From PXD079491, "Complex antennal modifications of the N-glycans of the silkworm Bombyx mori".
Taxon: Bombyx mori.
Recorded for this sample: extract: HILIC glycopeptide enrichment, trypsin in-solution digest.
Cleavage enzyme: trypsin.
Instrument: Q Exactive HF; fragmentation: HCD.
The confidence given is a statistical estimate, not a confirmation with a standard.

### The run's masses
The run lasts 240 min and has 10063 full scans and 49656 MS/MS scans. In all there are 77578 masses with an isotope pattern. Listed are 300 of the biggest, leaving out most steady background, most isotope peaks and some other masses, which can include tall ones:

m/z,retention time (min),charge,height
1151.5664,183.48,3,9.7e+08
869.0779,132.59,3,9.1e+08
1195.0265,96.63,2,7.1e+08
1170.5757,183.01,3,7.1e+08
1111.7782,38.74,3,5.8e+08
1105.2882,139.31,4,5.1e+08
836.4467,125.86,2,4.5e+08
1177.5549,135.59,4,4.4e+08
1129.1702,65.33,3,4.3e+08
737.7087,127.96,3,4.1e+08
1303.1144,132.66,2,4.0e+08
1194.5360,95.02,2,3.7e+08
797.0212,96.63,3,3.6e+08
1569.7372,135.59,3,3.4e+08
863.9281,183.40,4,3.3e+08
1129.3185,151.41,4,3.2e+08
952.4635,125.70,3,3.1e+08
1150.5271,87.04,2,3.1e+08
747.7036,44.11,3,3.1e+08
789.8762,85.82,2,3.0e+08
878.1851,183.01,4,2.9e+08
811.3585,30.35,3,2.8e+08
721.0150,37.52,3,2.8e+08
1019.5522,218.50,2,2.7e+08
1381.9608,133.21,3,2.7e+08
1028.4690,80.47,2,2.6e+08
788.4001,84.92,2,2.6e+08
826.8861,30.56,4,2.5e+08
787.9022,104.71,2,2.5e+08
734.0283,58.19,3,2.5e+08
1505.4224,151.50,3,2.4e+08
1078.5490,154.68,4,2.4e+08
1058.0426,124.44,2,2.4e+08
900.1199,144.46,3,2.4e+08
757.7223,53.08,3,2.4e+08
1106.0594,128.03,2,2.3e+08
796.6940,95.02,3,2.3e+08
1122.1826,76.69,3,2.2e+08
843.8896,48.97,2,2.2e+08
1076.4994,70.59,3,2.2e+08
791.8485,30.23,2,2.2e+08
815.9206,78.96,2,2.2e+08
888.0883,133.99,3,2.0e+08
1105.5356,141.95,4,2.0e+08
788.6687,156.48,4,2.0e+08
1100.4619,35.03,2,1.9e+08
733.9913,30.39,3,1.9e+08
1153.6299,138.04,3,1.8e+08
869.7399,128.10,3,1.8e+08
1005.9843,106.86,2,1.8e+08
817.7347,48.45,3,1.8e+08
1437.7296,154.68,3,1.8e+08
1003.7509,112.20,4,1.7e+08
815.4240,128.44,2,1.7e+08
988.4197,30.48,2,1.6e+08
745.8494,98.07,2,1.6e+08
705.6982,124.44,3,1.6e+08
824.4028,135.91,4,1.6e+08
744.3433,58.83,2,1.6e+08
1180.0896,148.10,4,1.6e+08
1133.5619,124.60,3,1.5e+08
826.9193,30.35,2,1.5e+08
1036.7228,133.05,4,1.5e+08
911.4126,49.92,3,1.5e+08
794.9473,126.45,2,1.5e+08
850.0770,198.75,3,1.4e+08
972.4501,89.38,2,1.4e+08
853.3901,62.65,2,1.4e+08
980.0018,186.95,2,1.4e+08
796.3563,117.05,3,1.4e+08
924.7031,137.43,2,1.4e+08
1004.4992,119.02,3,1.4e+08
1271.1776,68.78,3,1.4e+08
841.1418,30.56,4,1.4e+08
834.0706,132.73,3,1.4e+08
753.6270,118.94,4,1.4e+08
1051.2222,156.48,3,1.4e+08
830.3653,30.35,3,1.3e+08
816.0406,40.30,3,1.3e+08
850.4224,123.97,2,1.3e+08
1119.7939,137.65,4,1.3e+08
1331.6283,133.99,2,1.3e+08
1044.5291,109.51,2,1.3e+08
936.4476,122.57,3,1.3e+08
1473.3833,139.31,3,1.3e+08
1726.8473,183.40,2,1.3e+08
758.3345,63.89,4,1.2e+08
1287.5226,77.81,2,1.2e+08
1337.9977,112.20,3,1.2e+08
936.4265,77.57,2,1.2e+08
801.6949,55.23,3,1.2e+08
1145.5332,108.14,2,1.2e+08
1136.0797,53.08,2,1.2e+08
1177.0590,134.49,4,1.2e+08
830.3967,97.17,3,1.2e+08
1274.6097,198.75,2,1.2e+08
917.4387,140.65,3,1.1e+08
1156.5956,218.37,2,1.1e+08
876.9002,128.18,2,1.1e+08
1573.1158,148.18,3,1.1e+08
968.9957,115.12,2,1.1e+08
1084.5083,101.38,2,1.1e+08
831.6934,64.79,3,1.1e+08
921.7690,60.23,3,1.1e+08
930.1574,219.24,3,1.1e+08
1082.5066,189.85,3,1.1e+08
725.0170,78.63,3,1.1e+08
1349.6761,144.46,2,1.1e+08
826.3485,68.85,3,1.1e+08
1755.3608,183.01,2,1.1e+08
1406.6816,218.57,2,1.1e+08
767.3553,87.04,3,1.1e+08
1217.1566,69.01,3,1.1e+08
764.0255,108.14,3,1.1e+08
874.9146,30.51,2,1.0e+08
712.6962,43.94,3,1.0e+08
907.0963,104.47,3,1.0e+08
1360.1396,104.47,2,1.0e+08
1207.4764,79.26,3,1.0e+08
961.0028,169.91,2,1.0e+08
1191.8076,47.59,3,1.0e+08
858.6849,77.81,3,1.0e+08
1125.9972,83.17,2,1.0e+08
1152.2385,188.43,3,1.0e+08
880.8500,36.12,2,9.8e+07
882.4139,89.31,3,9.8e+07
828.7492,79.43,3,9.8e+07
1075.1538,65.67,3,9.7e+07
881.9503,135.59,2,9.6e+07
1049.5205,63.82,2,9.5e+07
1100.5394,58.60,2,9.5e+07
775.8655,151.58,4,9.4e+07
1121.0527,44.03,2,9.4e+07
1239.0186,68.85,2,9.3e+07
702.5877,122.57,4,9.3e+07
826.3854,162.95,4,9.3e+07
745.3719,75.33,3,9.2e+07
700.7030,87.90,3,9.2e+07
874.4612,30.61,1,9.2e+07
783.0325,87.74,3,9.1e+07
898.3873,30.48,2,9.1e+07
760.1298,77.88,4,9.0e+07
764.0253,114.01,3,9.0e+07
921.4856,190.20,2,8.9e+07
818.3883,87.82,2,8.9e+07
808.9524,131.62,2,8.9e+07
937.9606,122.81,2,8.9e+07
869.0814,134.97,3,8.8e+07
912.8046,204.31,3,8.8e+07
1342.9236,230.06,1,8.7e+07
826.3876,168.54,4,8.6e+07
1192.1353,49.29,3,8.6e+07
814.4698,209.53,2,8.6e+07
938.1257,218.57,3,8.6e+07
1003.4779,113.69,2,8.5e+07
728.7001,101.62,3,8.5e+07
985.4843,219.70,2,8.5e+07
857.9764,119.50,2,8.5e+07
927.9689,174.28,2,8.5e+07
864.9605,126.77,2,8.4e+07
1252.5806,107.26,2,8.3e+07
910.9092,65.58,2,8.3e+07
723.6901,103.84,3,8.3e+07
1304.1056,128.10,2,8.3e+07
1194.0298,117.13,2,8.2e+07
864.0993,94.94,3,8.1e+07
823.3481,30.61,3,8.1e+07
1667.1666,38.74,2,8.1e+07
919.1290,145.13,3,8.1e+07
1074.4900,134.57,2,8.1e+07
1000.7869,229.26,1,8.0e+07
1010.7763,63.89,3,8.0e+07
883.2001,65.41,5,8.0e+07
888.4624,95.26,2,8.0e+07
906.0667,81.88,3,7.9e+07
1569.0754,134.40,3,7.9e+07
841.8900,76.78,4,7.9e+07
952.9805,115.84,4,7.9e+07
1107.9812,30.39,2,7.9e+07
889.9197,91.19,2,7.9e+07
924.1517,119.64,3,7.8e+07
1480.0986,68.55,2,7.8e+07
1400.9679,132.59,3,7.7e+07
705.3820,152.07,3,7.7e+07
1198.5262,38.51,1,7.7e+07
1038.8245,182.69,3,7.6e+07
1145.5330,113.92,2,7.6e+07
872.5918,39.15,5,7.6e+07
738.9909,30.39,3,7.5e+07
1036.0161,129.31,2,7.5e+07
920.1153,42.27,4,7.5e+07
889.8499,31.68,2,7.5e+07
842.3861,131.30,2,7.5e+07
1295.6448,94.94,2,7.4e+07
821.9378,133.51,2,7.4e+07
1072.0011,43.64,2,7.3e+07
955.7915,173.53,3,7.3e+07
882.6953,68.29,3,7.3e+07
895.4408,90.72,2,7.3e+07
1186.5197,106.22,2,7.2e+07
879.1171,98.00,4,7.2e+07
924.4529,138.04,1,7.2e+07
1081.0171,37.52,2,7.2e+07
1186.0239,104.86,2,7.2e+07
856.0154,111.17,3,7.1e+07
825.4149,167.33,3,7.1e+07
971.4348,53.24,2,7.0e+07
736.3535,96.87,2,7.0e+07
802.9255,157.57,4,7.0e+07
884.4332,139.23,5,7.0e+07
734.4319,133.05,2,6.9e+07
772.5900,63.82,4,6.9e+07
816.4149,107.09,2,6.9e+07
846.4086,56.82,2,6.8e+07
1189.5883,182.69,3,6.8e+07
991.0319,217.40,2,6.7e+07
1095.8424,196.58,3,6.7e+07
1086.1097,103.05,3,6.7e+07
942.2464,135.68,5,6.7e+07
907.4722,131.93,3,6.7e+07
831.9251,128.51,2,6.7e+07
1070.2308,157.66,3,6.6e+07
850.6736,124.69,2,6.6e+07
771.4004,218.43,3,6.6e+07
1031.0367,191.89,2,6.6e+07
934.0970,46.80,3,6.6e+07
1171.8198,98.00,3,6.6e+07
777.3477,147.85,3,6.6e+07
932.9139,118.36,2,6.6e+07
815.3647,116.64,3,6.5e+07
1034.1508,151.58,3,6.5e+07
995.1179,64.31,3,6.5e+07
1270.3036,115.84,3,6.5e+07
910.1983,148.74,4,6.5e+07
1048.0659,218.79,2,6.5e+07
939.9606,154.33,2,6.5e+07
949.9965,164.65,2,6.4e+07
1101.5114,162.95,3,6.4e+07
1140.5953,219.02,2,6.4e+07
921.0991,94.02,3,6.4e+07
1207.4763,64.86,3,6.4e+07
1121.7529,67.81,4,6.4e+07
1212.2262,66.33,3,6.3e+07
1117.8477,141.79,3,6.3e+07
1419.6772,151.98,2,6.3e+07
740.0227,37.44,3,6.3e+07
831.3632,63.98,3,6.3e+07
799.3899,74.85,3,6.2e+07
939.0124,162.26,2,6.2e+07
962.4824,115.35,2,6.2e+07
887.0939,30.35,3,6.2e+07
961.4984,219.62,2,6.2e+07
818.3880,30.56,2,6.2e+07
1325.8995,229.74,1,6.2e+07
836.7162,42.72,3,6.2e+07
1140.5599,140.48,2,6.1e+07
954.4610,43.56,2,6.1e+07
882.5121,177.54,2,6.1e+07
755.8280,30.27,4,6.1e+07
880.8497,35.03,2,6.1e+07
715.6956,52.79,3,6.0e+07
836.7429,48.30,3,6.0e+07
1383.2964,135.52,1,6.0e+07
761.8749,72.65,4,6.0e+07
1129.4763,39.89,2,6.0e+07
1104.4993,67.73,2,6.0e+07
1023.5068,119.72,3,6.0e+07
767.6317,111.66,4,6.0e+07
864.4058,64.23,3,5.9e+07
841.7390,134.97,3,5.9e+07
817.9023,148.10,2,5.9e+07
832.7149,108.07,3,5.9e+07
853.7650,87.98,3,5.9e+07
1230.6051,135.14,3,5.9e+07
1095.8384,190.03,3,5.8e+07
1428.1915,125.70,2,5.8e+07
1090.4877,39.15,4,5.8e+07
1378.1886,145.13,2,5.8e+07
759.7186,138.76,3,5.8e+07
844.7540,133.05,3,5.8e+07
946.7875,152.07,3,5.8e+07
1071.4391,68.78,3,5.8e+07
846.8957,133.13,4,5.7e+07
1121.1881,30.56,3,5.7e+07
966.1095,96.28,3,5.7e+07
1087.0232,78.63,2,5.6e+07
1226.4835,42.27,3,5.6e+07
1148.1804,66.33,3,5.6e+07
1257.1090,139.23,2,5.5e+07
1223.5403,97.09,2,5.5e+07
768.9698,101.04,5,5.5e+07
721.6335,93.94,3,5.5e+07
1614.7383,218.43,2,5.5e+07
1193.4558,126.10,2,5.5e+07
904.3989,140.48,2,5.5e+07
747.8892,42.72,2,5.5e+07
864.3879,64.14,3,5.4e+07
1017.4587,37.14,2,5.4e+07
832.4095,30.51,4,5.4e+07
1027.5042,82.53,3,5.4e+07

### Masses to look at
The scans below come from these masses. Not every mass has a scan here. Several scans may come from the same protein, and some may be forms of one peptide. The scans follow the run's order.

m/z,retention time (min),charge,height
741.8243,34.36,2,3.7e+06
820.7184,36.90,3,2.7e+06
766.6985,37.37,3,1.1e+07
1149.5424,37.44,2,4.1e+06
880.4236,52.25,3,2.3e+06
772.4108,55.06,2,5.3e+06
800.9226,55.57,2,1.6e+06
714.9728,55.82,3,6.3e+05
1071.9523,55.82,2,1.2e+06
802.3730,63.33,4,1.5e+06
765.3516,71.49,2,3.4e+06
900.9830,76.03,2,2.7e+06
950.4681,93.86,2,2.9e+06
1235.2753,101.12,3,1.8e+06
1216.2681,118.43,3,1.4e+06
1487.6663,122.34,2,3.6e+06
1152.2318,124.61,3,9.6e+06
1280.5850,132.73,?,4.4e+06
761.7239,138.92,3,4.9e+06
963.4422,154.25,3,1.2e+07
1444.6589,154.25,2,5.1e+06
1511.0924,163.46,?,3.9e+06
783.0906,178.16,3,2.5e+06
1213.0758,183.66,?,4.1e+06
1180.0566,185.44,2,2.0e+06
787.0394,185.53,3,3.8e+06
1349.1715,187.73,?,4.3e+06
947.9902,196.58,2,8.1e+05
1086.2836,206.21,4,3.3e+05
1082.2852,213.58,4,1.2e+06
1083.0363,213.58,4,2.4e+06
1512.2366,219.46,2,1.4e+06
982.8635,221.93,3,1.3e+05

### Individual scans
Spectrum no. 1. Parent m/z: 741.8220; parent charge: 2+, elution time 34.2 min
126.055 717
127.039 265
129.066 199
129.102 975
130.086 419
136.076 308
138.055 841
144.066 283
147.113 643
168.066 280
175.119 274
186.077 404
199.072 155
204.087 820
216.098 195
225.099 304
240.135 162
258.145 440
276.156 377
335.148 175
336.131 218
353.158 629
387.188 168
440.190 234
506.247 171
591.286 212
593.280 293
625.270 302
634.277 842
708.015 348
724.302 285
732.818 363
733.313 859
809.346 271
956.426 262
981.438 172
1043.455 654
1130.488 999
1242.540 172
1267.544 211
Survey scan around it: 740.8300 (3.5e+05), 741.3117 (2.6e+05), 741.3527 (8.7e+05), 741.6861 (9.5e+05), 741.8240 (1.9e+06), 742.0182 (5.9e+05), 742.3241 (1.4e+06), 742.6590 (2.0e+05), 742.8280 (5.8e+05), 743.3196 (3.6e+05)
Potential peptides:
#1 TNHSSFSESTEEK	firm, 99%
Annotation:
| m/z | ion |
|---|---|
| 129.102 | y1-H2O |
| 130.086 | y1-NH3 |
| 147.113 | y1 |
| 199.072 | b2-NH3 |
| 216.098 | b2 |
| 225.099 | int(HS) |
| 258.145 | y2-H2O |
| 276.156 | y2 |
| 335.148 | b3-H2O |
| 336.131 | b3-NH3 |
| 353.158 | b3 |
| 387.188 | y3-H2O |
| 440.190 | b4 |
| 506.247 | y4 |
| 593.280 | y5 |
| 625.270 | y11-H2O^2 |
| 634.277 | y11^2 |
| 732.818 | parent-H2O^2 |
| 733.313 | parent-NH3^2 |
| 956.426 | y8 |
| 1043.455 | y9 |
| 1130.488 | y10 |
| 1267.544 | y11 |

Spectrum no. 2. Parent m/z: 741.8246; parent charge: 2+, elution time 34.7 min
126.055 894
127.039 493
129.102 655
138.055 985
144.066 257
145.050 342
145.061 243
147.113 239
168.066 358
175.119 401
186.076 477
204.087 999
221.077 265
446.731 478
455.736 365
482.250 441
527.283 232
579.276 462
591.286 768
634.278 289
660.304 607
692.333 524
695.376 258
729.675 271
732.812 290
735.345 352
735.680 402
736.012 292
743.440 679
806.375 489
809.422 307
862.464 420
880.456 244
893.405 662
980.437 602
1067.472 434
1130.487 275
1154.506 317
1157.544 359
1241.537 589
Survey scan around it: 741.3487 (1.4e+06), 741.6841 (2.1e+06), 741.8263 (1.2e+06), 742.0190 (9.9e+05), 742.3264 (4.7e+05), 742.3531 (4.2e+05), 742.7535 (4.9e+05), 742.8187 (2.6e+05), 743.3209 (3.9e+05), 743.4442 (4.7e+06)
Same precursor as scan 1. The peaks in common include that scan's y1, y10 and y11^2.
Potential peptides:
#1 TNHSSFSESTEEK	good, 90%
Annotation:
| m/z | ion |
|---|---|
| 129.102 | y1-H2O |
| 147.113 | y1 |
| 634.278 | y11^2 |
| 732.812 | parent-H2O^2 |
| 1130.487 | y10 |
Probable co-eluting peptide: VPTAASPANTASSSSSNTGSGGGTR (3+, m/z 741.35): y1 175.119, b6 527.283, y7 591.286, y8 692.333, b8 695.376, y9 806.375, y10 893.405, y11 980.437, y12 1067.472, y13 1154.506, y14 1241.537

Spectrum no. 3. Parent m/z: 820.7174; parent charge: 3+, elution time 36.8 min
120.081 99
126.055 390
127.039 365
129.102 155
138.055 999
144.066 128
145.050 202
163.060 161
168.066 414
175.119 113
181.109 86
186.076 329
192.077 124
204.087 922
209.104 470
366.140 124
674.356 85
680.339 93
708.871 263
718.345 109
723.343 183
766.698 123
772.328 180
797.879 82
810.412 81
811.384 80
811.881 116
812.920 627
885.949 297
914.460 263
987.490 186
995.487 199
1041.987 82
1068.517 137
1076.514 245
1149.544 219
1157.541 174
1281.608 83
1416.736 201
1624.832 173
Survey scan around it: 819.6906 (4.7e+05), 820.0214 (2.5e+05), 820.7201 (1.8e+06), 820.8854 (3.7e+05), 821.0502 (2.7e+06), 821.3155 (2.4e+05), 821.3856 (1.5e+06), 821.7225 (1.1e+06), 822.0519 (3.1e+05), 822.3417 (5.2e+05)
Potential peptides: not identified

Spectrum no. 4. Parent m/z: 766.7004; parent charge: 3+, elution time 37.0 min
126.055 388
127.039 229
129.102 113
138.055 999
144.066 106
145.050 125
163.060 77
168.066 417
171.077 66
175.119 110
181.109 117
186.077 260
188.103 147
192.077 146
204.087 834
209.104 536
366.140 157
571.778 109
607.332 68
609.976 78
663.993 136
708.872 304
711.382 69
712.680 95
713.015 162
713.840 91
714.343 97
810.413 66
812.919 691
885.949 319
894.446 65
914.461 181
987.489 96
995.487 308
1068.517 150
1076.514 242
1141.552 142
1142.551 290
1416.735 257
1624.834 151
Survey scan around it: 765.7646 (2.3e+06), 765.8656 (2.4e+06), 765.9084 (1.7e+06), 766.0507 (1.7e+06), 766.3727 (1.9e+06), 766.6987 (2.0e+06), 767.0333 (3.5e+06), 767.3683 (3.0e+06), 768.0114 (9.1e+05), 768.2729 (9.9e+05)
Potential peptides: no confident match

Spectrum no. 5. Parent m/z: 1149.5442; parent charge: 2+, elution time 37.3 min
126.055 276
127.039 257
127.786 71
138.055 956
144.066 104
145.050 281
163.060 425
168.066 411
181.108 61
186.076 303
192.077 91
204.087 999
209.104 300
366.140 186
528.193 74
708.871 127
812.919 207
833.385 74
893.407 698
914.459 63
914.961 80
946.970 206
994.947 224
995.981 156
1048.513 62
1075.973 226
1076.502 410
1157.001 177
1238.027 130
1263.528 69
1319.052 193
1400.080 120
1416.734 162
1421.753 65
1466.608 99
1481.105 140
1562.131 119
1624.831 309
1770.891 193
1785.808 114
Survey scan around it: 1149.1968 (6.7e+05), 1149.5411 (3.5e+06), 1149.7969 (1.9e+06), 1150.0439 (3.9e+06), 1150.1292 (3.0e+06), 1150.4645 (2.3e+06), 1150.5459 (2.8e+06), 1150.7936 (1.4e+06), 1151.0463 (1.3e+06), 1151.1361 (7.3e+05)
Potential peptides: no confident match

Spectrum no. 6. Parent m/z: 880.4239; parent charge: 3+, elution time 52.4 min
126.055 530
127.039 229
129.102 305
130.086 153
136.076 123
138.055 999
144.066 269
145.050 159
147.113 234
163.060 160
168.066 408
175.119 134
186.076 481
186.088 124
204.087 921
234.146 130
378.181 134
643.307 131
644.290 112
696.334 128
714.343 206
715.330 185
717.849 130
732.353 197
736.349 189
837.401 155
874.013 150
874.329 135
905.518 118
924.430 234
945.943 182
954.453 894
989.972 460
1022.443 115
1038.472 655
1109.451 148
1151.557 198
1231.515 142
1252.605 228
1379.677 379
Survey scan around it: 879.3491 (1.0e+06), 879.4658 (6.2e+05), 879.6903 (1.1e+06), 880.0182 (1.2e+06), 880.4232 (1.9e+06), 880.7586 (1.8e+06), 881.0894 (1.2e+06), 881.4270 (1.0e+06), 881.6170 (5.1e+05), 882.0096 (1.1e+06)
Potential peptides:
#1 ANTTSSVAPSSQQQTINSTSQDATSK	good, 90%
Annotation:
| m/z | ion |
|---|---|
| 129.102 | y1-H2O |
| 130.086 | y1-NH3 |
| 147.113 | y1 |
| 186.088 | b2 |
| 234.146 | y2 |
| 643.307 | b7-H2O |
| 644.290 | b7-NH3 |
| 714.343 | b8-H2O |
| 715.330 | b8-NH3 |
| 732.353 | b8 |
| 736.349 | y7 |
| 837.401 | y8 |
| 924.430 | y9 |
| 945.943 | y18-NH3^2 |
| 954.453 | y18^2 |
| 989.972 | y19^2 |
| 1038.472 | y10 |
| 1151.557 | y11 |
| 1252.605 | y12 |

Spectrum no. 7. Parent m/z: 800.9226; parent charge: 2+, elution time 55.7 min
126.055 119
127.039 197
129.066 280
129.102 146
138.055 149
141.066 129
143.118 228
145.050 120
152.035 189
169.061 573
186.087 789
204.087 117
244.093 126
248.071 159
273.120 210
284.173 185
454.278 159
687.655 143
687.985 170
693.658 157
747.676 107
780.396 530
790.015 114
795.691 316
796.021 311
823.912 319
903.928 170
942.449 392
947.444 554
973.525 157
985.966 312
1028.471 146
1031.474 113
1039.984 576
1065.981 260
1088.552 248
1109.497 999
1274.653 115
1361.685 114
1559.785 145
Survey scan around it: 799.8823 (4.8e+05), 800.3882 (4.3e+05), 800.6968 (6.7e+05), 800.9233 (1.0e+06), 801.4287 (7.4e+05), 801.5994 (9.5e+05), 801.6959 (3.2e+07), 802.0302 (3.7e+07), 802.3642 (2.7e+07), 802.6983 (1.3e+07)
Potential peptides:
#1 [Carbamidomethyl]-LQAAVQNTVQESQK	speculative, 35%
Annotation:
| m/z | ion |
|---|---|
| 129.102 | y1-H2O |
| 143.118 | a1 |

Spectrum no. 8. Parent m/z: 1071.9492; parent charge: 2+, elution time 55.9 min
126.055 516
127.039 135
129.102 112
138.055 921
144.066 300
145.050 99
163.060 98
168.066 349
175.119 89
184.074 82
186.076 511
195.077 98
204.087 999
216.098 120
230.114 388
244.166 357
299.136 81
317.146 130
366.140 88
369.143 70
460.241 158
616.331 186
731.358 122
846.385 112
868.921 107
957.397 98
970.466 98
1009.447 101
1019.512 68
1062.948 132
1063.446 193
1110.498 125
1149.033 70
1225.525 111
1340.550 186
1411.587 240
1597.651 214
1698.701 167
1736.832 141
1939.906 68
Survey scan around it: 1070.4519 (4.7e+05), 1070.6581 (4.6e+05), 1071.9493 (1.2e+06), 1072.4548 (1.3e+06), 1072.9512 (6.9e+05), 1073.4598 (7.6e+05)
Potential peptides:
#1 TQSQTGEADDTYDDGVSEPK	firm, 99%
Annotation:
| m/z | ion |
|---|---|
| 129.102 | y1-H2O |
| 230.114 | b2 |
| 244.166 | y2 |
| 299.136 | b3-H2O |
| 317.146 | b3 |
| 460.241 | y4 |
| 616.331 | y6 |
| 731.358 | y7 |
| 846.385 | y8 |
| 957.397 | y18^2 |
| 1009.447 | y9 |
| 1062.948 | parent-H2O^2 |
| 1063.446 | parent-NH3^2 |
| 1110.498 | y10 |
| 1225.525 | y11 |
| 1340.550 | y12 |
| 1411.587 | y13 |
| 1597.651 | y15 |
| 1698.701 | y16 |

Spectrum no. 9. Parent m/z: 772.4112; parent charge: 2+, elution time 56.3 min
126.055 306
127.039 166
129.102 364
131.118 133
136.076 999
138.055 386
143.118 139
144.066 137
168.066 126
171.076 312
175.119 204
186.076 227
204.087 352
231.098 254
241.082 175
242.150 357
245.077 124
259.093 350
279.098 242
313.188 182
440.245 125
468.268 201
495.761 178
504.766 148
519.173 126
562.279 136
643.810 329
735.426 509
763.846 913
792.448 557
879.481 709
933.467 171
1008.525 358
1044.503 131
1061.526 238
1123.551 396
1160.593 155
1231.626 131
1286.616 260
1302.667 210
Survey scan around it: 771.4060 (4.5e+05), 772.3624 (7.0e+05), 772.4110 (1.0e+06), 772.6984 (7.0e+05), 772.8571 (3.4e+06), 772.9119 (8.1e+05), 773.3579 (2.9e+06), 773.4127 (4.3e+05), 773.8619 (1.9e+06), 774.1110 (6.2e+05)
Potential peptides:
#1 LQAAVQNTVQESQK	good, 90%
Annotation:
| m/z | ion |
|---|---|
| 129.102 | y1-H2O |
| 242.150 | b2 |
| 313.188 | b3 |
| 933.467 | y8 |
| 1044.503 | y9-NH3 |
| 1061.526 | y9 |
| 1160.593 | y10 |
| 1231.626 | y11 |
| 1302.667 | y12 |

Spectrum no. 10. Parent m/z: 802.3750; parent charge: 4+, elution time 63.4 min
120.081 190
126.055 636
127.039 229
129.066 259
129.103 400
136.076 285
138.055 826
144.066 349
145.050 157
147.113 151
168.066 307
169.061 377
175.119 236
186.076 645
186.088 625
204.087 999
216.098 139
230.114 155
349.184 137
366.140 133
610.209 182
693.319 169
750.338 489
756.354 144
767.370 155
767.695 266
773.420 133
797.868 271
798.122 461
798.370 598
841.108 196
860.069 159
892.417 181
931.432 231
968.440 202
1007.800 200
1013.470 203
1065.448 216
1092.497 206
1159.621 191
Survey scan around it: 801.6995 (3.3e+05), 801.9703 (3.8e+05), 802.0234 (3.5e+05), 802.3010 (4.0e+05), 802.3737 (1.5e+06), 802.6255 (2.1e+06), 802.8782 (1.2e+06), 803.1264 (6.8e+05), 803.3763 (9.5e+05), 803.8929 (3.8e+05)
Potential peptides:
#1 GQTQSQYLAIDHGN[Deamidated]GKDDGKAEAQSAADSSR	tentative, 55%
#2 GQTQSQYLAIDHGNGKDDGKAEAQSAADSSR with an M+1 precursor	speculative, 10%
Deamidation and a 13C precursor both add about 1 Da.
Annotation (best match):
| m/z | ion |
|---|---|
| 136.076 | imm(Y) |
| 169.061 | b2-NH3 |
| 175.119 | y1 |
| 186.088 | b2 |
| 230.114 | int(SAA) |
| 349.184 | y3 |
| 693.319 | y7 |
| 797.868 | parent-H2O^4 |
| 798.122 | parent-NH3^4 |
| 798.370 | parent-NH3^4 iso1 |
| 892.417 | y9 |
| 931.432 | y27^3 |
| 1007.800 | y29^3 |
| 1092.497 | y11 |

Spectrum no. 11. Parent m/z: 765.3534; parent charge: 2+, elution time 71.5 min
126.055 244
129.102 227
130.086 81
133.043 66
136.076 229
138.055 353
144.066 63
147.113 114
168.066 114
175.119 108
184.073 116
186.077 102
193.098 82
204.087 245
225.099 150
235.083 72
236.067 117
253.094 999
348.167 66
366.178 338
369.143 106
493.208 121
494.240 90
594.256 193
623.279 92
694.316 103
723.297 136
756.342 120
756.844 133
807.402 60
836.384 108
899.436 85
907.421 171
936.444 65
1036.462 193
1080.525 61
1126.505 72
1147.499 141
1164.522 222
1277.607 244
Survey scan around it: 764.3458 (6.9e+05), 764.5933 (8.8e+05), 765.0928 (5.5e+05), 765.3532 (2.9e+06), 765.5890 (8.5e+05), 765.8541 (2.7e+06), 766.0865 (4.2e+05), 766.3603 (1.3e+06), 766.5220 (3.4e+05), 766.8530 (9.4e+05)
Potential peptides:
#1 DHLQEALETGC[Carbamidomethyl]EK	firm, 99%
Annotation:
| m/z | ion |
|---|---|
| 129.102 | y1-H2O |
| 130.086 | y1-NH3 |
| 133.043 | imm(C(cam)) |
| 147.113 | y1 |
| 225.099 | a2 |
| 235.083 | b2-H2O |
| 253.094 | b2 |
| 348.167 | b3-H2O |
| 366.178 | b3 |
| 493.208 | y4 |
| 494.240 | b4 |
| 594.256 | y5 |
| 623.279 | b5 |
| 694.316 | b6 |
| 723.297 | y6 |
| 756.342 | parent-H2O^2 |
| 756.844 | parent-NH3^2 |
| 807.402 | b7 |
| 836.384 | y7 |
| 907.421 | y8 |
| 936.444 | b8 |
| 1036.462 | y9 |
| 1147.499 | y10-NH3 |
| 1164.522 | y10 |
| 1277.607 | y11 |

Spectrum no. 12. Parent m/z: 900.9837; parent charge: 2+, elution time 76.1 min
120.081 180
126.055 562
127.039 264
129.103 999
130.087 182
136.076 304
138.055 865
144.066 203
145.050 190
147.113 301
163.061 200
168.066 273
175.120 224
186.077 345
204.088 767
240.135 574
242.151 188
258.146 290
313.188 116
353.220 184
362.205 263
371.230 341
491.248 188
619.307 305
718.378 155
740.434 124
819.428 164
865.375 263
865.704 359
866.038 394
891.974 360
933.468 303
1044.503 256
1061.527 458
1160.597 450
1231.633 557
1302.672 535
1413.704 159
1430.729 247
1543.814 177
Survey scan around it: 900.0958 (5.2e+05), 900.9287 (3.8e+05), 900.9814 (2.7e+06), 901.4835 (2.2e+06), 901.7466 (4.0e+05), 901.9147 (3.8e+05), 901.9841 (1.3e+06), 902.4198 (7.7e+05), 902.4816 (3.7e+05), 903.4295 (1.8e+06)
Compared with scan 9, the neutral mass is about 257.14 Da heavier. Shared peaks include that scan's y8, y9, y10, y11 and y12.
Potential peptides:
#1 EKLQAAVQNTVQESQK	firm, 99%
Annotation:
| m/z | ion |
|---|---|
| 129.103 | y1-H2O |
| 130.087 | y1-NH3 |
| 147.113 | y1 |
| 240.135 | b2-H2O |
| 242.151 | int(LQ) |
| 258.146 | b2 |
| 313.188 | int(LQA) |
| 353.220 | b3-H2O |
| 362.205 | y3 |
| 371.230 | b3 |
| 491.248 | y4 |
| 619.307 | y5 |
| 718.378 | y6 |
| 740.434 | b7 |
| 819.428 | y7 |
| 891.974 | parent-H2O^2 |
| 933.468 | y8 |
| 1044.503 | y9-NH3 |
| 1061.527 | y9 |
| 1160.597 | y10 |
| 1231.633 | y11 |
| 1302.672 | y12 |
| 1413.704 | y13-NH3 |
| 1430.729 | y13 |
| 1543.814 | y14 |

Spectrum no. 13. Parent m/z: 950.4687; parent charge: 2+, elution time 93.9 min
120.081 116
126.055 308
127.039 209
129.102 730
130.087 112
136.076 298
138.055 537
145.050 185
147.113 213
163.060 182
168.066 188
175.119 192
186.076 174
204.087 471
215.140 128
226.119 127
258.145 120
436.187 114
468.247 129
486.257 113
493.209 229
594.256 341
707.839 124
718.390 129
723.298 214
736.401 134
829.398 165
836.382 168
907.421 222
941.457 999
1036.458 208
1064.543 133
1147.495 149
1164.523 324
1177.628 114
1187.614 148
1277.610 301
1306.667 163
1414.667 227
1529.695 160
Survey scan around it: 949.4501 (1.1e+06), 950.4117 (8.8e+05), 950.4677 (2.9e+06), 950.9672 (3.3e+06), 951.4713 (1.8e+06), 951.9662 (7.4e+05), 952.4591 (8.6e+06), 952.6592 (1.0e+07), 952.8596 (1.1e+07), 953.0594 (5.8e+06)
Against scan 11, this peptide measures about 370.23 Da heavier. The peaks in common include scan 11's y4, y5, y6, y7, y8, y9, y10 and y11. Shifted by that mass: scan 11's b3 to 736.401 (b6 here), b6 to 1064.543 (b9 here), b7 to 1177.628 (b10 here), b8 to 1306.667 (b11 here).
Potential peptides:
#1 ELKDHLQEALETGC[Carbamidomethyl]EK	firm, 99%
Annotation:
| m/z | ion |
|---|---|
| 129.102 | y1-H2O |
| 130.087 | y1-NH3 |
| 147.113 | y1 |
| 215.140 | a2 |
| 258.145 | y2-H2O |
| 436.187 | y3 |
| 468.247 | b4-H2O |
| 486.257 | b4 |
| 493.209 | y4 |
| 594.256 | y5 |
| 707.839 | y12^2 |
| 718.390 | b6-H2O |
| 723.298 | y6 |
| 736.401 | b6 |
| 829.398 | y14^2 |
| 836.382 | y7 |
| 907.421 | y8 |
| 941.457 | parent-H2O^2 |
| 1036.458 | y9 |
| 1064.543 | b9 |
| 1147.495 | y10-NH3 |
| 1164.523 | y10 |
| 1177.628 | b10 |
| 1277.610 | y11 |
| 1306.667 | b11 |
| 1414.667 | y12 |
| 1529.695 | y13 |

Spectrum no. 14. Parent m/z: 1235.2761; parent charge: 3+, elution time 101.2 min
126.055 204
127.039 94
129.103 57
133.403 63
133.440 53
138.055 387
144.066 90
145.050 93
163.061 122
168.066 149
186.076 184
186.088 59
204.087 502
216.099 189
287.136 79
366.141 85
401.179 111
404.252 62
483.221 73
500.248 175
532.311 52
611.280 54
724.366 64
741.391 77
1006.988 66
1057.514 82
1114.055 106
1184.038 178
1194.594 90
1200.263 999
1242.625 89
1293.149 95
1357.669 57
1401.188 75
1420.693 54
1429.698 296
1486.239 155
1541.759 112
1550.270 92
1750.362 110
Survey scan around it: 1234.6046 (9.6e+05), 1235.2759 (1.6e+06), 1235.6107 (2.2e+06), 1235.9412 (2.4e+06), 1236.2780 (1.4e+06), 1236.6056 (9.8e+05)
Potential peptides: none found

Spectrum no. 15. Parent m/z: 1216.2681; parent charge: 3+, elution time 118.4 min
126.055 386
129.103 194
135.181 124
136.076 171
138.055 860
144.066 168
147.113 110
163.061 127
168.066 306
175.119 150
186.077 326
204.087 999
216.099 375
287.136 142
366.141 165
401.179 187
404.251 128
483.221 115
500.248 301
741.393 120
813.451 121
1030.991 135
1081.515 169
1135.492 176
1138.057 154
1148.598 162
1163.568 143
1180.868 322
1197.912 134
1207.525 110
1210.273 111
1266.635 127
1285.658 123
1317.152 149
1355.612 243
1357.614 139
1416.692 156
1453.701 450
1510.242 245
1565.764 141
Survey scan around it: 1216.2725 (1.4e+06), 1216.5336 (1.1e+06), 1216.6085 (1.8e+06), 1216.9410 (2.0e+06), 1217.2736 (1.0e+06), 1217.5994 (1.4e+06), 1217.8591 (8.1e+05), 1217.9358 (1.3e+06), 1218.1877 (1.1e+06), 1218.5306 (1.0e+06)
Potential peptides:
#1 SQANVQLGSETGSILTGSQSEGVMHSSNTQVQGSLK	good, 90%
Annotation:
| m/z | ion |
|---|---|
| 129.103 | y1-H2O |
| 147.113 | y1 |
| 216.099 | b2 |
| 287.136 | b3 |
| 401.179 | b4 |
| 404.251 | y4 |
| 483.221 | b5-NH3 |
| 500.248 | b5 |
| 741.393 | b7 |
| 1030.991 | y20^2 |
| 1081.515 | y21^2 |
| 1138.057 | y22^2 |
| 1148.598 | y11 |
| 1266.635 | y25^2 |
| 1285.658 | y12 |
| 1317.152 | y26^2 |
| 1416.692 | y13 |
| 1453.701 | y29^2 |
| 1510.242 | y30^2 |
| 1565.764 | y31-NH3^2 |

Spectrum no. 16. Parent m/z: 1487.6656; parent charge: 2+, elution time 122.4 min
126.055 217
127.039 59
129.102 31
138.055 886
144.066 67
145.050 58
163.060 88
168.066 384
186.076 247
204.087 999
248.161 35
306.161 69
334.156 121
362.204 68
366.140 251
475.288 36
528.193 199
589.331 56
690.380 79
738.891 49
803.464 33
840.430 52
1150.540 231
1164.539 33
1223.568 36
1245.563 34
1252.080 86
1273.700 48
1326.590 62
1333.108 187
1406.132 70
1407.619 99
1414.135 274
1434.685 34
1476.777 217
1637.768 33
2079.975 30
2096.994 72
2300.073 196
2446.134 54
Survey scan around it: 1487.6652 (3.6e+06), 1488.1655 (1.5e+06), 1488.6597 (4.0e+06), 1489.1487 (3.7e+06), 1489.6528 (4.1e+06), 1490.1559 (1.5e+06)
Potential peptides:
#1 WFISESGDNSGN[Glycan:HexNAc2Hex2Fuc1]LTNLNTK with an M+1 precursor	good, 90%
Annotation:
| m/z | ion |
|---|---|
| 129.102 | y1-H2O |
| 138.055 | HexNAc fragment |
| 144.066 | HexNAc fragment |
| 168.066 | HexNAc-2H2O |
| 186.076 | HexNAc-H2O |
| 204.087 | HexNAc |
| 248.161 | y2 |
| 306.161 | a2 |
| 334.156 | b2 |
| 362.204 | y3 |
| 366.140 | HexHexNAc |
| 475.288 | y4 |
| 528.193 | Hex2HexNAc |
| 589.331 | y5 |
| 690.380 | y6 |
| 803.464 | y7 |
| 1150.540 | Y1^2 |
| 1223.568 | Y1+Fuc^2 |
| 1252.080 | Y2^2 |
| 1333.108 | Y3^2 |
| 1407.619 | b13 |
| 1414.135 | Y4^2 |
| 1434.685 | y14 |
| 2096.994 | Y0 |
| 2300.073 | Y1 |
| 2446.134 | Y1+Fuc |

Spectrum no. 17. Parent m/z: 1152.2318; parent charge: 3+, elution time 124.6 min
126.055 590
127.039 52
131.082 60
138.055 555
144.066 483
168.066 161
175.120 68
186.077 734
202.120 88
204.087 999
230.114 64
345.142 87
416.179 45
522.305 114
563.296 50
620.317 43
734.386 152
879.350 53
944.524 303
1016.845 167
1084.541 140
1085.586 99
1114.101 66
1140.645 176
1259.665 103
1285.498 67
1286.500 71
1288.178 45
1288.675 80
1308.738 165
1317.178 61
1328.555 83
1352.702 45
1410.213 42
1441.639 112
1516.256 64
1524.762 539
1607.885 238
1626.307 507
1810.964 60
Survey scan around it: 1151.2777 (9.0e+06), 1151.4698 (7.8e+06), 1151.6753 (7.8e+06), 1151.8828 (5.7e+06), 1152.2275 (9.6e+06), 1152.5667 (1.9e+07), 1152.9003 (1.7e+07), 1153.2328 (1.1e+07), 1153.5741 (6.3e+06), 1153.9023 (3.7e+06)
Potential peptides: no peptide assigned

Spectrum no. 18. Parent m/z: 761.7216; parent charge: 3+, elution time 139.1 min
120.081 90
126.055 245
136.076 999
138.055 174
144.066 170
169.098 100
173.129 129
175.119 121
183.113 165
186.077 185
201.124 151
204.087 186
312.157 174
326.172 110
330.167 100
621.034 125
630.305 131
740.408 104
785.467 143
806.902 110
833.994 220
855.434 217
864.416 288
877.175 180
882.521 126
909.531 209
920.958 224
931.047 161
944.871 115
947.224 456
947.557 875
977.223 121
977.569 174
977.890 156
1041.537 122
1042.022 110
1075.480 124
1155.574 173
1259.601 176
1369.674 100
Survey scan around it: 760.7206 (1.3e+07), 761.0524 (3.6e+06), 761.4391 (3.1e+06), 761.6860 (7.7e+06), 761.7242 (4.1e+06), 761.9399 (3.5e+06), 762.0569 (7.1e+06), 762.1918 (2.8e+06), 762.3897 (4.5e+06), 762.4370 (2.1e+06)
Potential peptides:
#1 VTELLDSGVDVNSVDLSDLHR	firm, 99%
Annotation:
| m/z | ion |
|---|---|
| 173.129 | a2 |
| 175.119 | y1 |
| 183.113 | b2-H2O |
| 201.124 | b2 |
| 312.157 | b3-H2O |
| 330.167 | b3 |
| 740.408 | y6 |
| 806.902 | y15^2 |
| 855.434 | y7 |
| 864.416 | y16^2 |
| 920.958 | y17^2 |
| 1041.537 | y9 |
| 1042.022 | y19^2 |
| 1155.574 | y10 |
| 1369.674 | y12 |

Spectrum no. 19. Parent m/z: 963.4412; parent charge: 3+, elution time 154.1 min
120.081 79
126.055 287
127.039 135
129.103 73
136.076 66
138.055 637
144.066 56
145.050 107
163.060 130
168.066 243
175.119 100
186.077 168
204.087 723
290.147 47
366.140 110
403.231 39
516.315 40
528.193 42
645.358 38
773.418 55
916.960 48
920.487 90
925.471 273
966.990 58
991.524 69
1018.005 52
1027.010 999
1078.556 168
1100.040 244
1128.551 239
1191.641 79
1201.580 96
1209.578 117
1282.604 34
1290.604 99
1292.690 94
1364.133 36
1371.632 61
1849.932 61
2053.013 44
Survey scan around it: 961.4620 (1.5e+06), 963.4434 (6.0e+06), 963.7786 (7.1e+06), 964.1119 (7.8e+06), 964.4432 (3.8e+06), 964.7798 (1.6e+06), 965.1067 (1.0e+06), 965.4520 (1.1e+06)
Potential peptides:
#1 KDEN[Glycan:HexNAc2Hex3Fuc1]ATLSAFQELLDR	good, 90%
Annotation:
| m/z | ion |
|---|---|
| 120.081 | imm(F) |
| 138.055 | HexNAc fragment |
| 144.066 | HexNAc fragment |
| 168.066 | HexNAc-2H2O |
| 175.119 | y1 |
| 186.077 | HexNAc-H2O |
| 204.087 | HexNAc |
| 290.147 | y2 |
| 366.140 | HexHexNAc |
| 403.231 | y3 |
| 516.315 | y4 |
| 528.193 | Hex2HexNAc |
| 645.358 | y5 |
| 773.418 | y6 |
| 920.487 | y7 |
| 925.471 | Y0^2 |
| 991.524 | y8 |
| 1027.010 | Y1^2 |
| 1078.556 | y9 |
| 1100.040 | Y1+Fuc^2 |
| 1128.551 | Y2^2 |
| 1191.641 | y10 |
| 1201.580 | Y2+Fuc^2 |
| 1209.578 | Y3^2 |
| 1290.604 | Y4^2 |
| 1292.690 | y11 |
| 1371.632 | Y5^2 |
| 1849.932 | Y0 |
| 2053.013 | Y1 |

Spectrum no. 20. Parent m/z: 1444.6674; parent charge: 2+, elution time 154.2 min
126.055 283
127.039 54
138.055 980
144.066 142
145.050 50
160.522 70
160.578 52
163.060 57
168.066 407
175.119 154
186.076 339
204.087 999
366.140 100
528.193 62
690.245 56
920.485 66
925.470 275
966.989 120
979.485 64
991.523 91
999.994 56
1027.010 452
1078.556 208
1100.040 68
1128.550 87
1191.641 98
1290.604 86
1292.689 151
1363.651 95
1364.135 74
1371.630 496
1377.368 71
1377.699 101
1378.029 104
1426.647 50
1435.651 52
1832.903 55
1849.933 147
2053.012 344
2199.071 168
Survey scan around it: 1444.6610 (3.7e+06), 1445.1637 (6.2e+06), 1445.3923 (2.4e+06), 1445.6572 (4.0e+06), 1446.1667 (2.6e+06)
Potential peptides:
#1 KDENATLSAFQELLDR with an N-glycan of about 1038 Da, composition not settled	good, 90%
Annotation:
| m/z | ion |
|---|---|
| 138.055 | HexNAc fragment |
| 144.066 | HexNAc fragment |
| 168.066 | HexNAc-2H2O |
| 175.119 | y1 |
| 186.076 | HexNAc-H2O |
| 204.087 | HexNAc |
| 366.140 | HexHexNAc |
| 528.193 | Hex2HexNAc |
| 920.485 | y7 |
| 925.470 | Y0^2 |
| 991.523 | y8 |
| 1027.010 | Y1^2 |
| 1078.556 | y9 |
| 1100.040 | Y1+Fuc^2 |
| 1128.550 | Y2^2 |
| 1191.641 | y10 |
| 1290.604 | Y4^2 |
| 1292.689 | y11 |
| 1371.630 | Y5^2 |
| 1849.933 | Y0 |
| 2053.012 | Y1 |
| 2199.071 | Y1+Fuc |

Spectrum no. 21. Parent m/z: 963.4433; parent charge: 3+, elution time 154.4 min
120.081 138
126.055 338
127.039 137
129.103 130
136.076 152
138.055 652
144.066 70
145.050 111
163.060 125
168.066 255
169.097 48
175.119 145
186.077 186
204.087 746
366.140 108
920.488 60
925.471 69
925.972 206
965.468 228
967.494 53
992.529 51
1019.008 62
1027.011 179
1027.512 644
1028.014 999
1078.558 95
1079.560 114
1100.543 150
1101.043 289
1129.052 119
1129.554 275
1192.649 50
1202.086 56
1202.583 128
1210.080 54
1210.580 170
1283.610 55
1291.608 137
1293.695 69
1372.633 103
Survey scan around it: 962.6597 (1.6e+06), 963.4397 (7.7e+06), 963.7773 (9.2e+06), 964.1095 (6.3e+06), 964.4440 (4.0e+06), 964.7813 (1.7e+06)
Potential peptides:
#1 KDEN[Glycan:HexNAc2Hex3Fuc1]ATLSAFQELLDR	good, 90%
Annotation:
| m/z | ion |
|---|---|
| 120.081 | imm(F) |
| 138.055 | HexNAc fragment |
| 144.066 | HexNAc fragment |
| 168.066 | HexNAc-2H2O |
| 175.119 | y1 |
| 186.077 | HexNAc-H2O |
| 204.087 | HexNAc |
| 366.140 | HexHexNAc |
| 920.488 | y7 |
| 925.471 | Y0^2 |
| 1027.011 | Y1^2 |
| 1078.558 | y9 |
| 1079.560 | y9 iso1 |

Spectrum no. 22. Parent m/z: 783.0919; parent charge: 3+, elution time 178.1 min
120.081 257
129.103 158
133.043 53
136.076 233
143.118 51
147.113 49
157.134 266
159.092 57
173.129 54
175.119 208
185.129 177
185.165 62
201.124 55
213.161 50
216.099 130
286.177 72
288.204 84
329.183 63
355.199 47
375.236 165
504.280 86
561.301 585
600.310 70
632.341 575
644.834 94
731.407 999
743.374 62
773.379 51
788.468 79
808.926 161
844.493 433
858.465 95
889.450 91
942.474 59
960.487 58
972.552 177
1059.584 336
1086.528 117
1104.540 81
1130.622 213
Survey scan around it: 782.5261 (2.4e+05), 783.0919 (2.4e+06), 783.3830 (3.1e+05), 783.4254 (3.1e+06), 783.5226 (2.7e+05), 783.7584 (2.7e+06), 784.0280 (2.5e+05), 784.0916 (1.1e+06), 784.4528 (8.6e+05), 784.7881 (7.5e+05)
Potential peptides:
#1 AITSC[Carbamidomethyl]VVGTAGSLASQIVAGESIR	firm, 99%
Annotation:
| m/z | ion |
|---|---|
| 133.043 | imm(C(cam)) |
| 157.134 | a2 |
| 173.129 | int(SL-CO) |
| 175.119 | y1 |
| 185.129 | b2 |
| 185.165 | int(IV-CO) |
| 201.124 | int(SL) |
| 213.161 | int(IV) |
| 216.099 | int(SQ) |
| 286.177 | b3 |
| 288.204 | y2 |
| 329.183 | int(SQI) |
| 355.199 | b4-H2O |
| 375.236 | y3 |
| 504.280 | y4 |
| 561.301 | y5 |
| 632.341 | y6 |
| 731.407 | y7 |
| 844.493 | y8 |
| 858.465 | y18^2 |
| 889.450 | b9 |
| 942.474 | b10-H2O |
| 960.487 | b10 |
| 972.552 | y9 |
| 1059.584 | y10 |
| 1086.528 | b12-H2O |
| 1104.540 | b12 |
| 1130.622 | y11 |

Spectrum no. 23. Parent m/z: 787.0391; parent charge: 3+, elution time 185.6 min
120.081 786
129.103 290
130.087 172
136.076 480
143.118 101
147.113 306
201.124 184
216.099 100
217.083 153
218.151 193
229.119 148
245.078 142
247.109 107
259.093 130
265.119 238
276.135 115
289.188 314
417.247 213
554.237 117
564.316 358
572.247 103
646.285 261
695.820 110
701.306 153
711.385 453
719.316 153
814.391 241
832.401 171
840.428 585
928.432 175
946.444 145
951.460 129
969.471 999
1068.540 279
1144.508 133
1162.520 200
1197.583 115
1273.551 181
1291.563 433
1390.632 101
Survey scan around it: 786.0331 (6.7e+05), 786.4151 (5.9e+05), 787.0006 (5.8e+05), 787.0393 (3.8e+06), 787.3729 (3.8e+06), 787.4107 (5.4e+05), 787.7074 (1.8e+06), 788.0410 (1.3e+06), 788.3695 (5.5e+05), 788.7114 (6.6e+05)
Potential peptides:
#1 EYAAHFLNTDEVEEFFQAAK	firm, 99%
Annotation:
| m/z | ion |
|---|---|
| 120.081 | imm(F) |
| 129.103 | y1-H2O |
| 130.087 | y1-NH3 |
| 136.076 | imm(Y) |
| 147.113 | y1 |
| 201.124 | y2-NH3 |
| 216.099 | int(NT) |
| 217.083 | int(TD) |
| 218.151 | y2 |
| 229.119 | int(EV) |
| 245.078 | int(DE) |
| 259.093 | int(EE) |
| 265.119 | a2 |
| 276.135 | int(FQ) |
| 289.188 | y3 |
| 417.247 | y4 |
| 554.237 | b5-H2O |
| 564.316 | y5 |
| 572.247 | b5 |
| 646.285 | b11^2 |
| 695.820 | b12^2 |
| 701.306 | b6-H2O |
| 711.385 | y6 |
| 719.316 | b6 |
| 814.391 | b7-H2O |
| 832.401 | b7 |
| 840.428 | y7 |
| 928.432 | b8-H2O |
| 946.444 | b8 |
| 951.460 | y8-H2O |
| 969.471 | y8 |
| 1068.540 | y9 |
| 1144.508 | b10-H2O |
| 1162.520 | b10 |
| 1197.583 | y10 |
| 1273.551 | b11-H2O |
| 1291.563 | b11 |
| 1390.632 | b12 |

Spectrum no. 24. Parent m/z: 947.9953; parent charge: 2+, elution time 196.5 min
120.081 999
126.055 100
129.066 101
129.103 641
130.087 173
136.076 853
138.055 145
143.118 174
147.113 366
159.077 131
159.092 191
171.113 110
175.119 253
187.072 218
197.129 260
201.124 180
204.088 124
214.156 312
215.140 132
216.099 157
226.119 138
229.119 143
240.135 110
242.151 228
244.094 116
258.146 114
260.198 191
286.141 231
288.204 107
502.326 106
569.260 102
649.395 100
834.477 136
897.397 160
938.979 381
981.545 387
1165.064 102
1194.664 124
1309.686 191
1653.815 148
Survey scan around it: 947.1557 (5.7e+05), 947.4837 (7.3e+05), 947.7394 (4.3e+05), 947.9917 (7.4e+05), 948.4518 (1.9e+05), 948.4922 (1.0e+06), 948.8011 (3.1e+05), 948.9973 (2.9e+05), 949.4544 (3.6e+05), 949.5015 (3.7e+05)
Potential peptides:
#1 QLTNEDNVFNAFEILK	firm, 99%
Annotation:
| m/z | ion |
|---|---|
| 120.081 | imm(F) |
| 129.103 | y1-H2O |
| 130.087 | y1-NH3 |
| 147.113 | y1 |
| 197.129 | int(LT-H2O) |
| 214.156 | a2 |
| 215.140 | int(LT) |
| 216.099 | int(TN) |
| 242.151 | b2 |
| 244.094 | int(NE) |
| 260.198 | y2 |
| 502.326 | y4 |
| 569.260 | b5-NH3 |
| 649.395 | y5 |
| 834.477 | y7 |
| 897.397 | b8-NH3 |
| 938.979 | parent-H2O^2 |
| 981.545 | y8 |
| 1194.664 | y10 |
| 1309.686 | y11 |
| 1653.815 | y14 |

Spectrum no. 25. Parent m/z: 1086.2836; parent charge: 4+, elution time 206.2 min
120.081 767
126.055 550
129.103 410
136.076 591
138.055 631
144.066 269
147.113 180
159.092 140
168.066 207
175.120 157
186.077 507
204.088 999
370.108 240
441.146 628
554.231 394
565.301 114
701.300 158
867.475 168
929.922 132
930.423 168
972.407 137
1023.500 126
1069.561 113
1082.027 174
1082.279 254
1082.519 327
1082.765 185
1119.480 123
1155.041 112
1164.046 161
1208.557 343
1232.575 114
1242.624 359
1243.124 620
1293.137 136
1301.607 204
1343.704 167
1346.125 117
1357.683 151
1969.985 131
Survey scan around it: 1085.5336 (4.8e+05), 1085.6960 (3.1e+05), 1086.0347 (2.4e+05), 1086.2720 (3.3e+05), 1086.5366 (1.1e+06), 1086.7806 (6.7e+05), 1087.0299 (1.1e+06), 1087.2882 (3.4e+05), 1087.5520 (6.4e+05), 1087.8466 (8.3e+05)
Potential peptides:
#1 ETM[Oxidation]GHESALFLSYFQTPLNYLEGGNPSGFNHVVTNAGAQK	tentative, 60%
Annotation:
| m/z | ion |
|---|---|
| 120.081 | imm(F) |
| 129.103 | y1-H2O |
| 136.076 | imm(Y) |
| 147.113 | y1 |
| 929.922 | b16^2 |
| 930.423 | b16^2 iso1 |
| 972.407 | b9 |
| 1082.027 | parent-NH3^4 |
| 1082.279 | parent-NH3^4 iso1 |
| 1119.480 | b10 |
| 1232.575 | b11 |
| 1242.624 | y24^2 |
| 1243.124 | y24^2 iso1 |
| 1293.137 | y25^2 |
| 1301.607 | b12-H2O |

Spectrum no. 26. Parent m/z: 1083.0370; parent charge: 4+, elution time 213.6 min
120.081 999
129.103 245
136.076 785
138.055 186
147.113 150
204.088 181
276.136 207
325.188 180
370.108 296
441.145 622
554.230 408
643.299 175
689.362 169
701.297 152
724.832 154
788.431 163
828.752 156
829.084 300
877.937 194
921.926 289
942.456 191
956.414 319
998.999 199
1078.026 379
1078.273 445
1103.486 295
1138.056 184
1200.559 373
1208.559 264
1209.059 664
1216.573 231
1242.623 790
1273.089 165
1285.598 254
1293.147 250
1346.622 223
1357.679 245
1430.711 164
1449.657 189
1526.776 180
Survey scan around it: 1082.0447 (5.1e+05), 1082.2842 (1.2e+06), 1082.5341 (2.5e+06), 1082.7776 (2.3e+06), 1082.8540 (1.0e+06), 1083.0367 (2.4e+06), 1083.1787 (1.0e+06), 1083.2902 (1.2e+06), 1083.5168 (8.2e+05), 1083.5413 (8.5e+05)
Potential peptides:
#1 ETMGHESALFLSYFQTPLNYLEGGNPSGFNHVVTNAGAQK with an M+3 precursor	good, 90%
Annotation:
| m/z | ion |
|---|---|
| 120.081 | imm(F) |
| 129.103 | y1-H2O |
| 136.076 | imm(Y) |
| 147.113 | y1 |
| 276.136 | int(FQ) |
| 325.188 | int(PLN) |
| 643.299 | b12-H2O^2 |
| 689.362 | y7 |
| 724.832 | b13-H2O^2 |
| 788.431 | y8 |
| 828.752 | y24^3 |
| 829.084 | y24^3 iso1 |
| 877.937 | y18^2 |
| 921.926 | b16^2 |
| 942.456 | y19^2 |
| 956.414 | b9 |
| 998.999 | y20^2 |
| 1078.026 | parent-NH3^4 |
| 1078.273 | parent-NH3^4 iso1 |
| 1103.486 | b10 |
| 1216.573 | b11 |
| 1242.623 | y24^2 |
| 1285.598 | b12-H2O |
| 1293.147 | y25^2 |
| 1430.711 | y27^2 |
| 1526.776 | y15 |

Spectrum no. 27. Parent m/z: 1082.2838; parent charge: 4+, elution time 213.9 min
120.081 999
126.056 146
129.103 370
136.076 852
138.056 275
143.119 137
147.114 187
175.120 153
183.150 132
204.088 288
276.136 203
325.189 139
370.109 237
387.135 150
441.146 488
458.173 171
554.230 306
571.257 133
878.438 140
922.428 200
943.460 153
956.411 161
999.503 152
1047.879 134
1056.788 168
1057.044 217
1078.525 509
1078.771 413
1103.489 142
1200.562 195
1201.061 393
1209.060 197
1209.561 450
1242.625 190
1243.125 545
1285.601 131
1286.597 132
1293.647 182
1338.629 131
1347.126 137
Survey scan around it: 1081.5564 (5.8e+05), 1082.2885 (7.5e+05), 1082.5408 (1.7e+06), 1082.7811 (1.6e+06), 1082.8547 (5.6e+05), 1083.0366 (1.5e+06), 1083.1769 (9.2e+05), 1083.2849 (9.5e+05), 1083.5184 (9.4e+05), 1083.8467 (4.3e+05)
Potential peptides:
#1 ETMGHESALFLSYFQTPLNYLEGGNPSGFNHVVTNAGAQK	tentative, 60%
Annotation:
| m/z | ion |
|---|---|
| 120.081 | imm(F) |
| 129.103 | y1-H2O |
| 136.076 | imm(Y) |
| 147.114 | y1 |
| 325.189 | int(PLN) |
| 956.411 | b9 |
| 1103.489 | b10 |
| 1242.625 | y24^2 |
| 1243.125 | y24^2 iso1 |
| 1285.601 | b12-H2O |
| 1286.597 | b12-H2O iso1 |

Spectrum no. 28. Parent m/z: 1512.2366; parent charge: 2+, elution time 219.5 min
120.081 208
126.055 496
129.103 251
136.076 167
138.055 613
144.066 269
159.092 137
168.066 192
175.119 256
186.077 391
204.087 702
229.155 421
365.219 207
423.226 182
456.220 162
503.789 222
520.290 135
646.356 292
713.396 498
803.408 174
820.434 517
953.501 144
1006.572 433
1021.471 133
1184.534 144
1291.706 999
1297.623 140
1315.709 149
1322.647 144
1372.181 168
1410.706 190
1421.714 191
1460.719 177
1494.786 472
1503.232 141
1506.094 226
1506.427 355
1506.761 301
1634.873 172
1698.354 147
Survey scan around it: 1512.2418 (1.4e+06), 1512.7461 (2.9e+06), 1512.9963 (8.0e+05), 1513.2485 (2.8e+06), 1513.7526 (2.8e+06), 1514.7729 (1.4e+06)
Potential peptides:
#1 GSLEC[Carbamidomethyl]FDTNFAFGSEQIIQTLEIFEK	tentative, 60%
Annotation:
| m/z | ion |
|---|---|
| 120.081 | imm(F) |
| 129.103 | y1-H2O |
| 423.226 | y3 |
| 1503.232 | parent-H2O^2 |
| 1634.873 | y14 |

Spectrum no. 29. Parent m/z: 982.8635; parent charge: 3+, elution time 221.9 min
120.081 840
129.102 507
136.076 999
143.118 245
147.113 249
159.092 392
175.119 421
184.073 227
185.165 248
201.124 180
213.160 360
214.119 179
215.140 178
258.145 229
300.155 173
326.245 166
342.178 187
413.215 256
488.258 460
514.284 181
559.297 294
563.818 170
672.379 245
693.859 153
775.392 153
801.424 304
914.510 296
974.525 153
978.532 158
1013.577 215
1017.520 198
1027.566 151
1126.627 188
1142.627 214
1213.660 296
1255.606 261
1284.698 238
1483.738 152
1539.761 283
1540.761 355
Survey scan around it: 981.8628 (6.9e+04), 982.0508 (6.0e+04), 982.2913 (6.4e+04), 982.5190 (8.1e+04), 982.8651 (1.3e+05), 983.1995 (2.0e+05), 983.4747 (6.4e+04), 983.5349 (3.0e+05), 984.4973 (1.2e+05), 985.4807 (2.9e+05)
Potential peptides:
#1 [Carbamidomethyl]-VGAGAPVYLAAVMEYLAAEVLELAGNAAR	tentative, 40%
Annotation:
| m/z | ion |
|---|---|
| 129.102 | a1 |
| 136.076 | imm(Y) |
| 175.119 | y1 |
| 185.165 | int(VL-CO) |
| 213.160 | int(VL) |
| 214.119 | b2 |
| 300.155 | int(AEV) |
| 342.178 | b4 |
| 413.215 | b5 |
| 488.258 | y5 |
| 559.297 | y6 |
| 672.379 | y7 |
| 801.424 | y8 |
| 914.510 | y9 |
| 1013.577 | y10 |
| 1027.566 | b11 |
| 1126.627 | b12 |
| 1142.627 | y11 |
| 1213.660 | y12 |
| 1284.698 | y13 |

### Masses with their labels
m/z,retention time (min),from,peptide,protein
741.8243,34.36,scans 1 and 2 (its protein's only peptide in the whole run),TNHSSFSESTEEK,UBX domain-containing protein 1 (A0A8R2AV76) (rests on one peptide)
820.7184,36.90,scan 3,not assigned,-
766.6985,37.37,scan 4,not assigned,-
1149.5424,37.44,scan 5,not assigned,-
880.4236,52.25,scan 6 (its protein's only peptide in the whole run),ANTTSSVAPSSQQQTINSTSQDATSK,DUF4211 domain-containing protein (A0A8R2DL74) (rests on one peptide)
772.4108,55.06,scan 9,LQAAVQNTVQESQK,Apolipophorin-III (A0A8R2R2W4)
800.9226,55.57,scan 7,[Carbamidomethyl]-LQAAVQNTVQESQK (only a guess),"Apolipophorin-III (A0A8R2R2W4), if the peptide is right"
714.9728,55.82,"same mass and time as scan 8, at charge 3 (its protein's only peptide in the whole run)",TQSQTGEADDTYDDGVSEPK,DEP domain-containing protein (A0A8R2HQ40) (rests on one peptide)
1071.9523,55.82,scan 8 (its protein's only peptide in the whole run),TQSQTGEADDTYDDGVSEPK,DEP domain-containing protein (A0A8R2HQ40) (rests on one peptide)
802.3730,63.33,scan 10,GQTQSQYLAIDHGN[Deamidated]GKDDGKAEAQSAADSSR (uncertain),"Uncharacterized protein (A0A8R2GBH3), if the peptide is right"
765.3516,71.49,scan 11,DHLQEALETGC[Carbamidomethyl]EK,Chemosensory protein 4 (Q8MMK7)
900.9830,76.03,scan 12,EKLQAAVQNTVQESQK,Apolipophorin-III (A0A8R2R2W4)
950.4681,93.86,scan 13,ELKDHLQEALETGC[Carbamidomethyl]EK,Chemosensory protein 4 (Q8MMK7)
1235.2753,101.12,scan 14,not assigned,-
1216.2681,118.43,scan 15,SQANVQLGSETGSILTGSQSEGVMHSSNTQVQGSLK,Uncharacterized protein (A0A8R2GBH3)
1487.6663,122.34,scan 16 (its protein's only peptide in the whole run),WFISESGDNSGN[Glycan:HexNAc2Hex2Fuc1]LTNLNTK with an M+1 precursor,Trehalase (P32358) (rests on one peptide)
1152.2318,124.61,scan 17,not assigned,-
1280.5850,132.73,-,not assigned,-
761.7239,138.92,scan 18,VTELLDSGVDVNSVDLSDLHR,Uncharacterized protein (A0A8R2DM57)
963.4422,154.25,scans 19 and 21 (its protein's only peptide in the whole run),KDEN[Glycan:HexNAc2Hex3Fuc1]ATLSAFQELLDR,Trehalase (P32358) (rests on one peptide)
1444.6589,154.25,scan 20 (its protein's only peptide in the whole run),"KDENATLSAFQELLDR, glycosylated (about 1038 Da of glycan, composition uncertain)",Trehalase (P32358) (rests on one peptide)
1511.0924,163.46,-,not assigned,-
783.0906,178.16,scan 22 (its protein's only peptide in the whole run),AITSC[Carbamidomethyl]VVGTAGSLASQIVAGESIR,Peroxisomal membrane protein PMP22 (Q1HPY9) (rests on one peptide)
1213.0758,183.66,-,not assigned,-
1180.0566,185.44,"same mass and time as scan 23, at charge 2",EYAAHFLNTDEVEEFFQAAK,Uncharacterized protein (A0A8R2DM57)
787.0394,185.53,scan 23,EYAAHFLNTDEVEEFFQAAK,Uncharacterized protein (A0A8R2DM57)
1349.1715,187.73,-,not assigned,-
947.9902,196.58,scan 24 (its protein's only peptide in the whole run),QLTNEDNVFNAFEILK,Trichohyalin-like (A0A8R2HRC7) (rests on one peptide)
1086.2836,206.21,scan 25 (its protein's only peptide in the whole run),ETM[Oxidation]GHESALFLSYFQTPLNYLEGGNPSGFNHVVTNAGAQK (uncertain),"Gelsolin-like domain-containing protein (A0A8R2HNI6), if the peptide is right (rests on one peptide)"
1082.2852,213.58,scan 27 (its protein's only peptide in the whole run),ETMGHESALFLSYFQTPLNYLEGGNPSGFNHVVTNAGAQK (uncertain),"Gelsolin-like domain-containing protein (A0A8R2HNI6), if the peptide is right (rests on one peptide)"
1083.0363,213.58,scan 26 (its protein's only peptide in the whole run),ETMGHESALFLSYFQTPLNYLEGGNPSGFNHVVTNAGAQK with an M+3 precursor,Gelsolin-like domain-containing protein (A0A8R2HNI6) (rests on one peptide)
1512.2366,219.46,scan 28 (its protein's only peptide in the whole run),GSLEC[Carbamidomethyl]FDTNFAFGSEQIIQTLEIFEK (uncertain),"Glutathione transferase o1 (Q1HPV9), if the peptide is right (rests on one peptide)"
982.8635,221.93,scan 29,[Carbamidomethyl]-VGAGAPVYLAAVMEYLAAEVLELAGNAAR (only a guess),"H2A-L2, if the peptide is right"

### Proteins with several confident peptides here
- Scans 9 and 12: 2 peptides of Apolipophorin-III (692632, A0A8R2R2W4). These scans cover residues 212-227 of its 273 residues. Scan 7 may belong here too.
- Scans 11 and 13: 2 peptides of Chemosensory protein 4 (692606, Q8MMK7). These scans cover residues 58-73 of its 127 residues.
- Scans 16, 19, 20 and 21: 2 peptides of Trehalase (P32358). These scans cover residues 55-70 and 320-338 of its 579 residues.
- Scans 18 and 23: 2 peptides of Uncharacterized protein (A0A8R2DM57). These scans cover residues 110-129 and 136-156 of its 237 residues.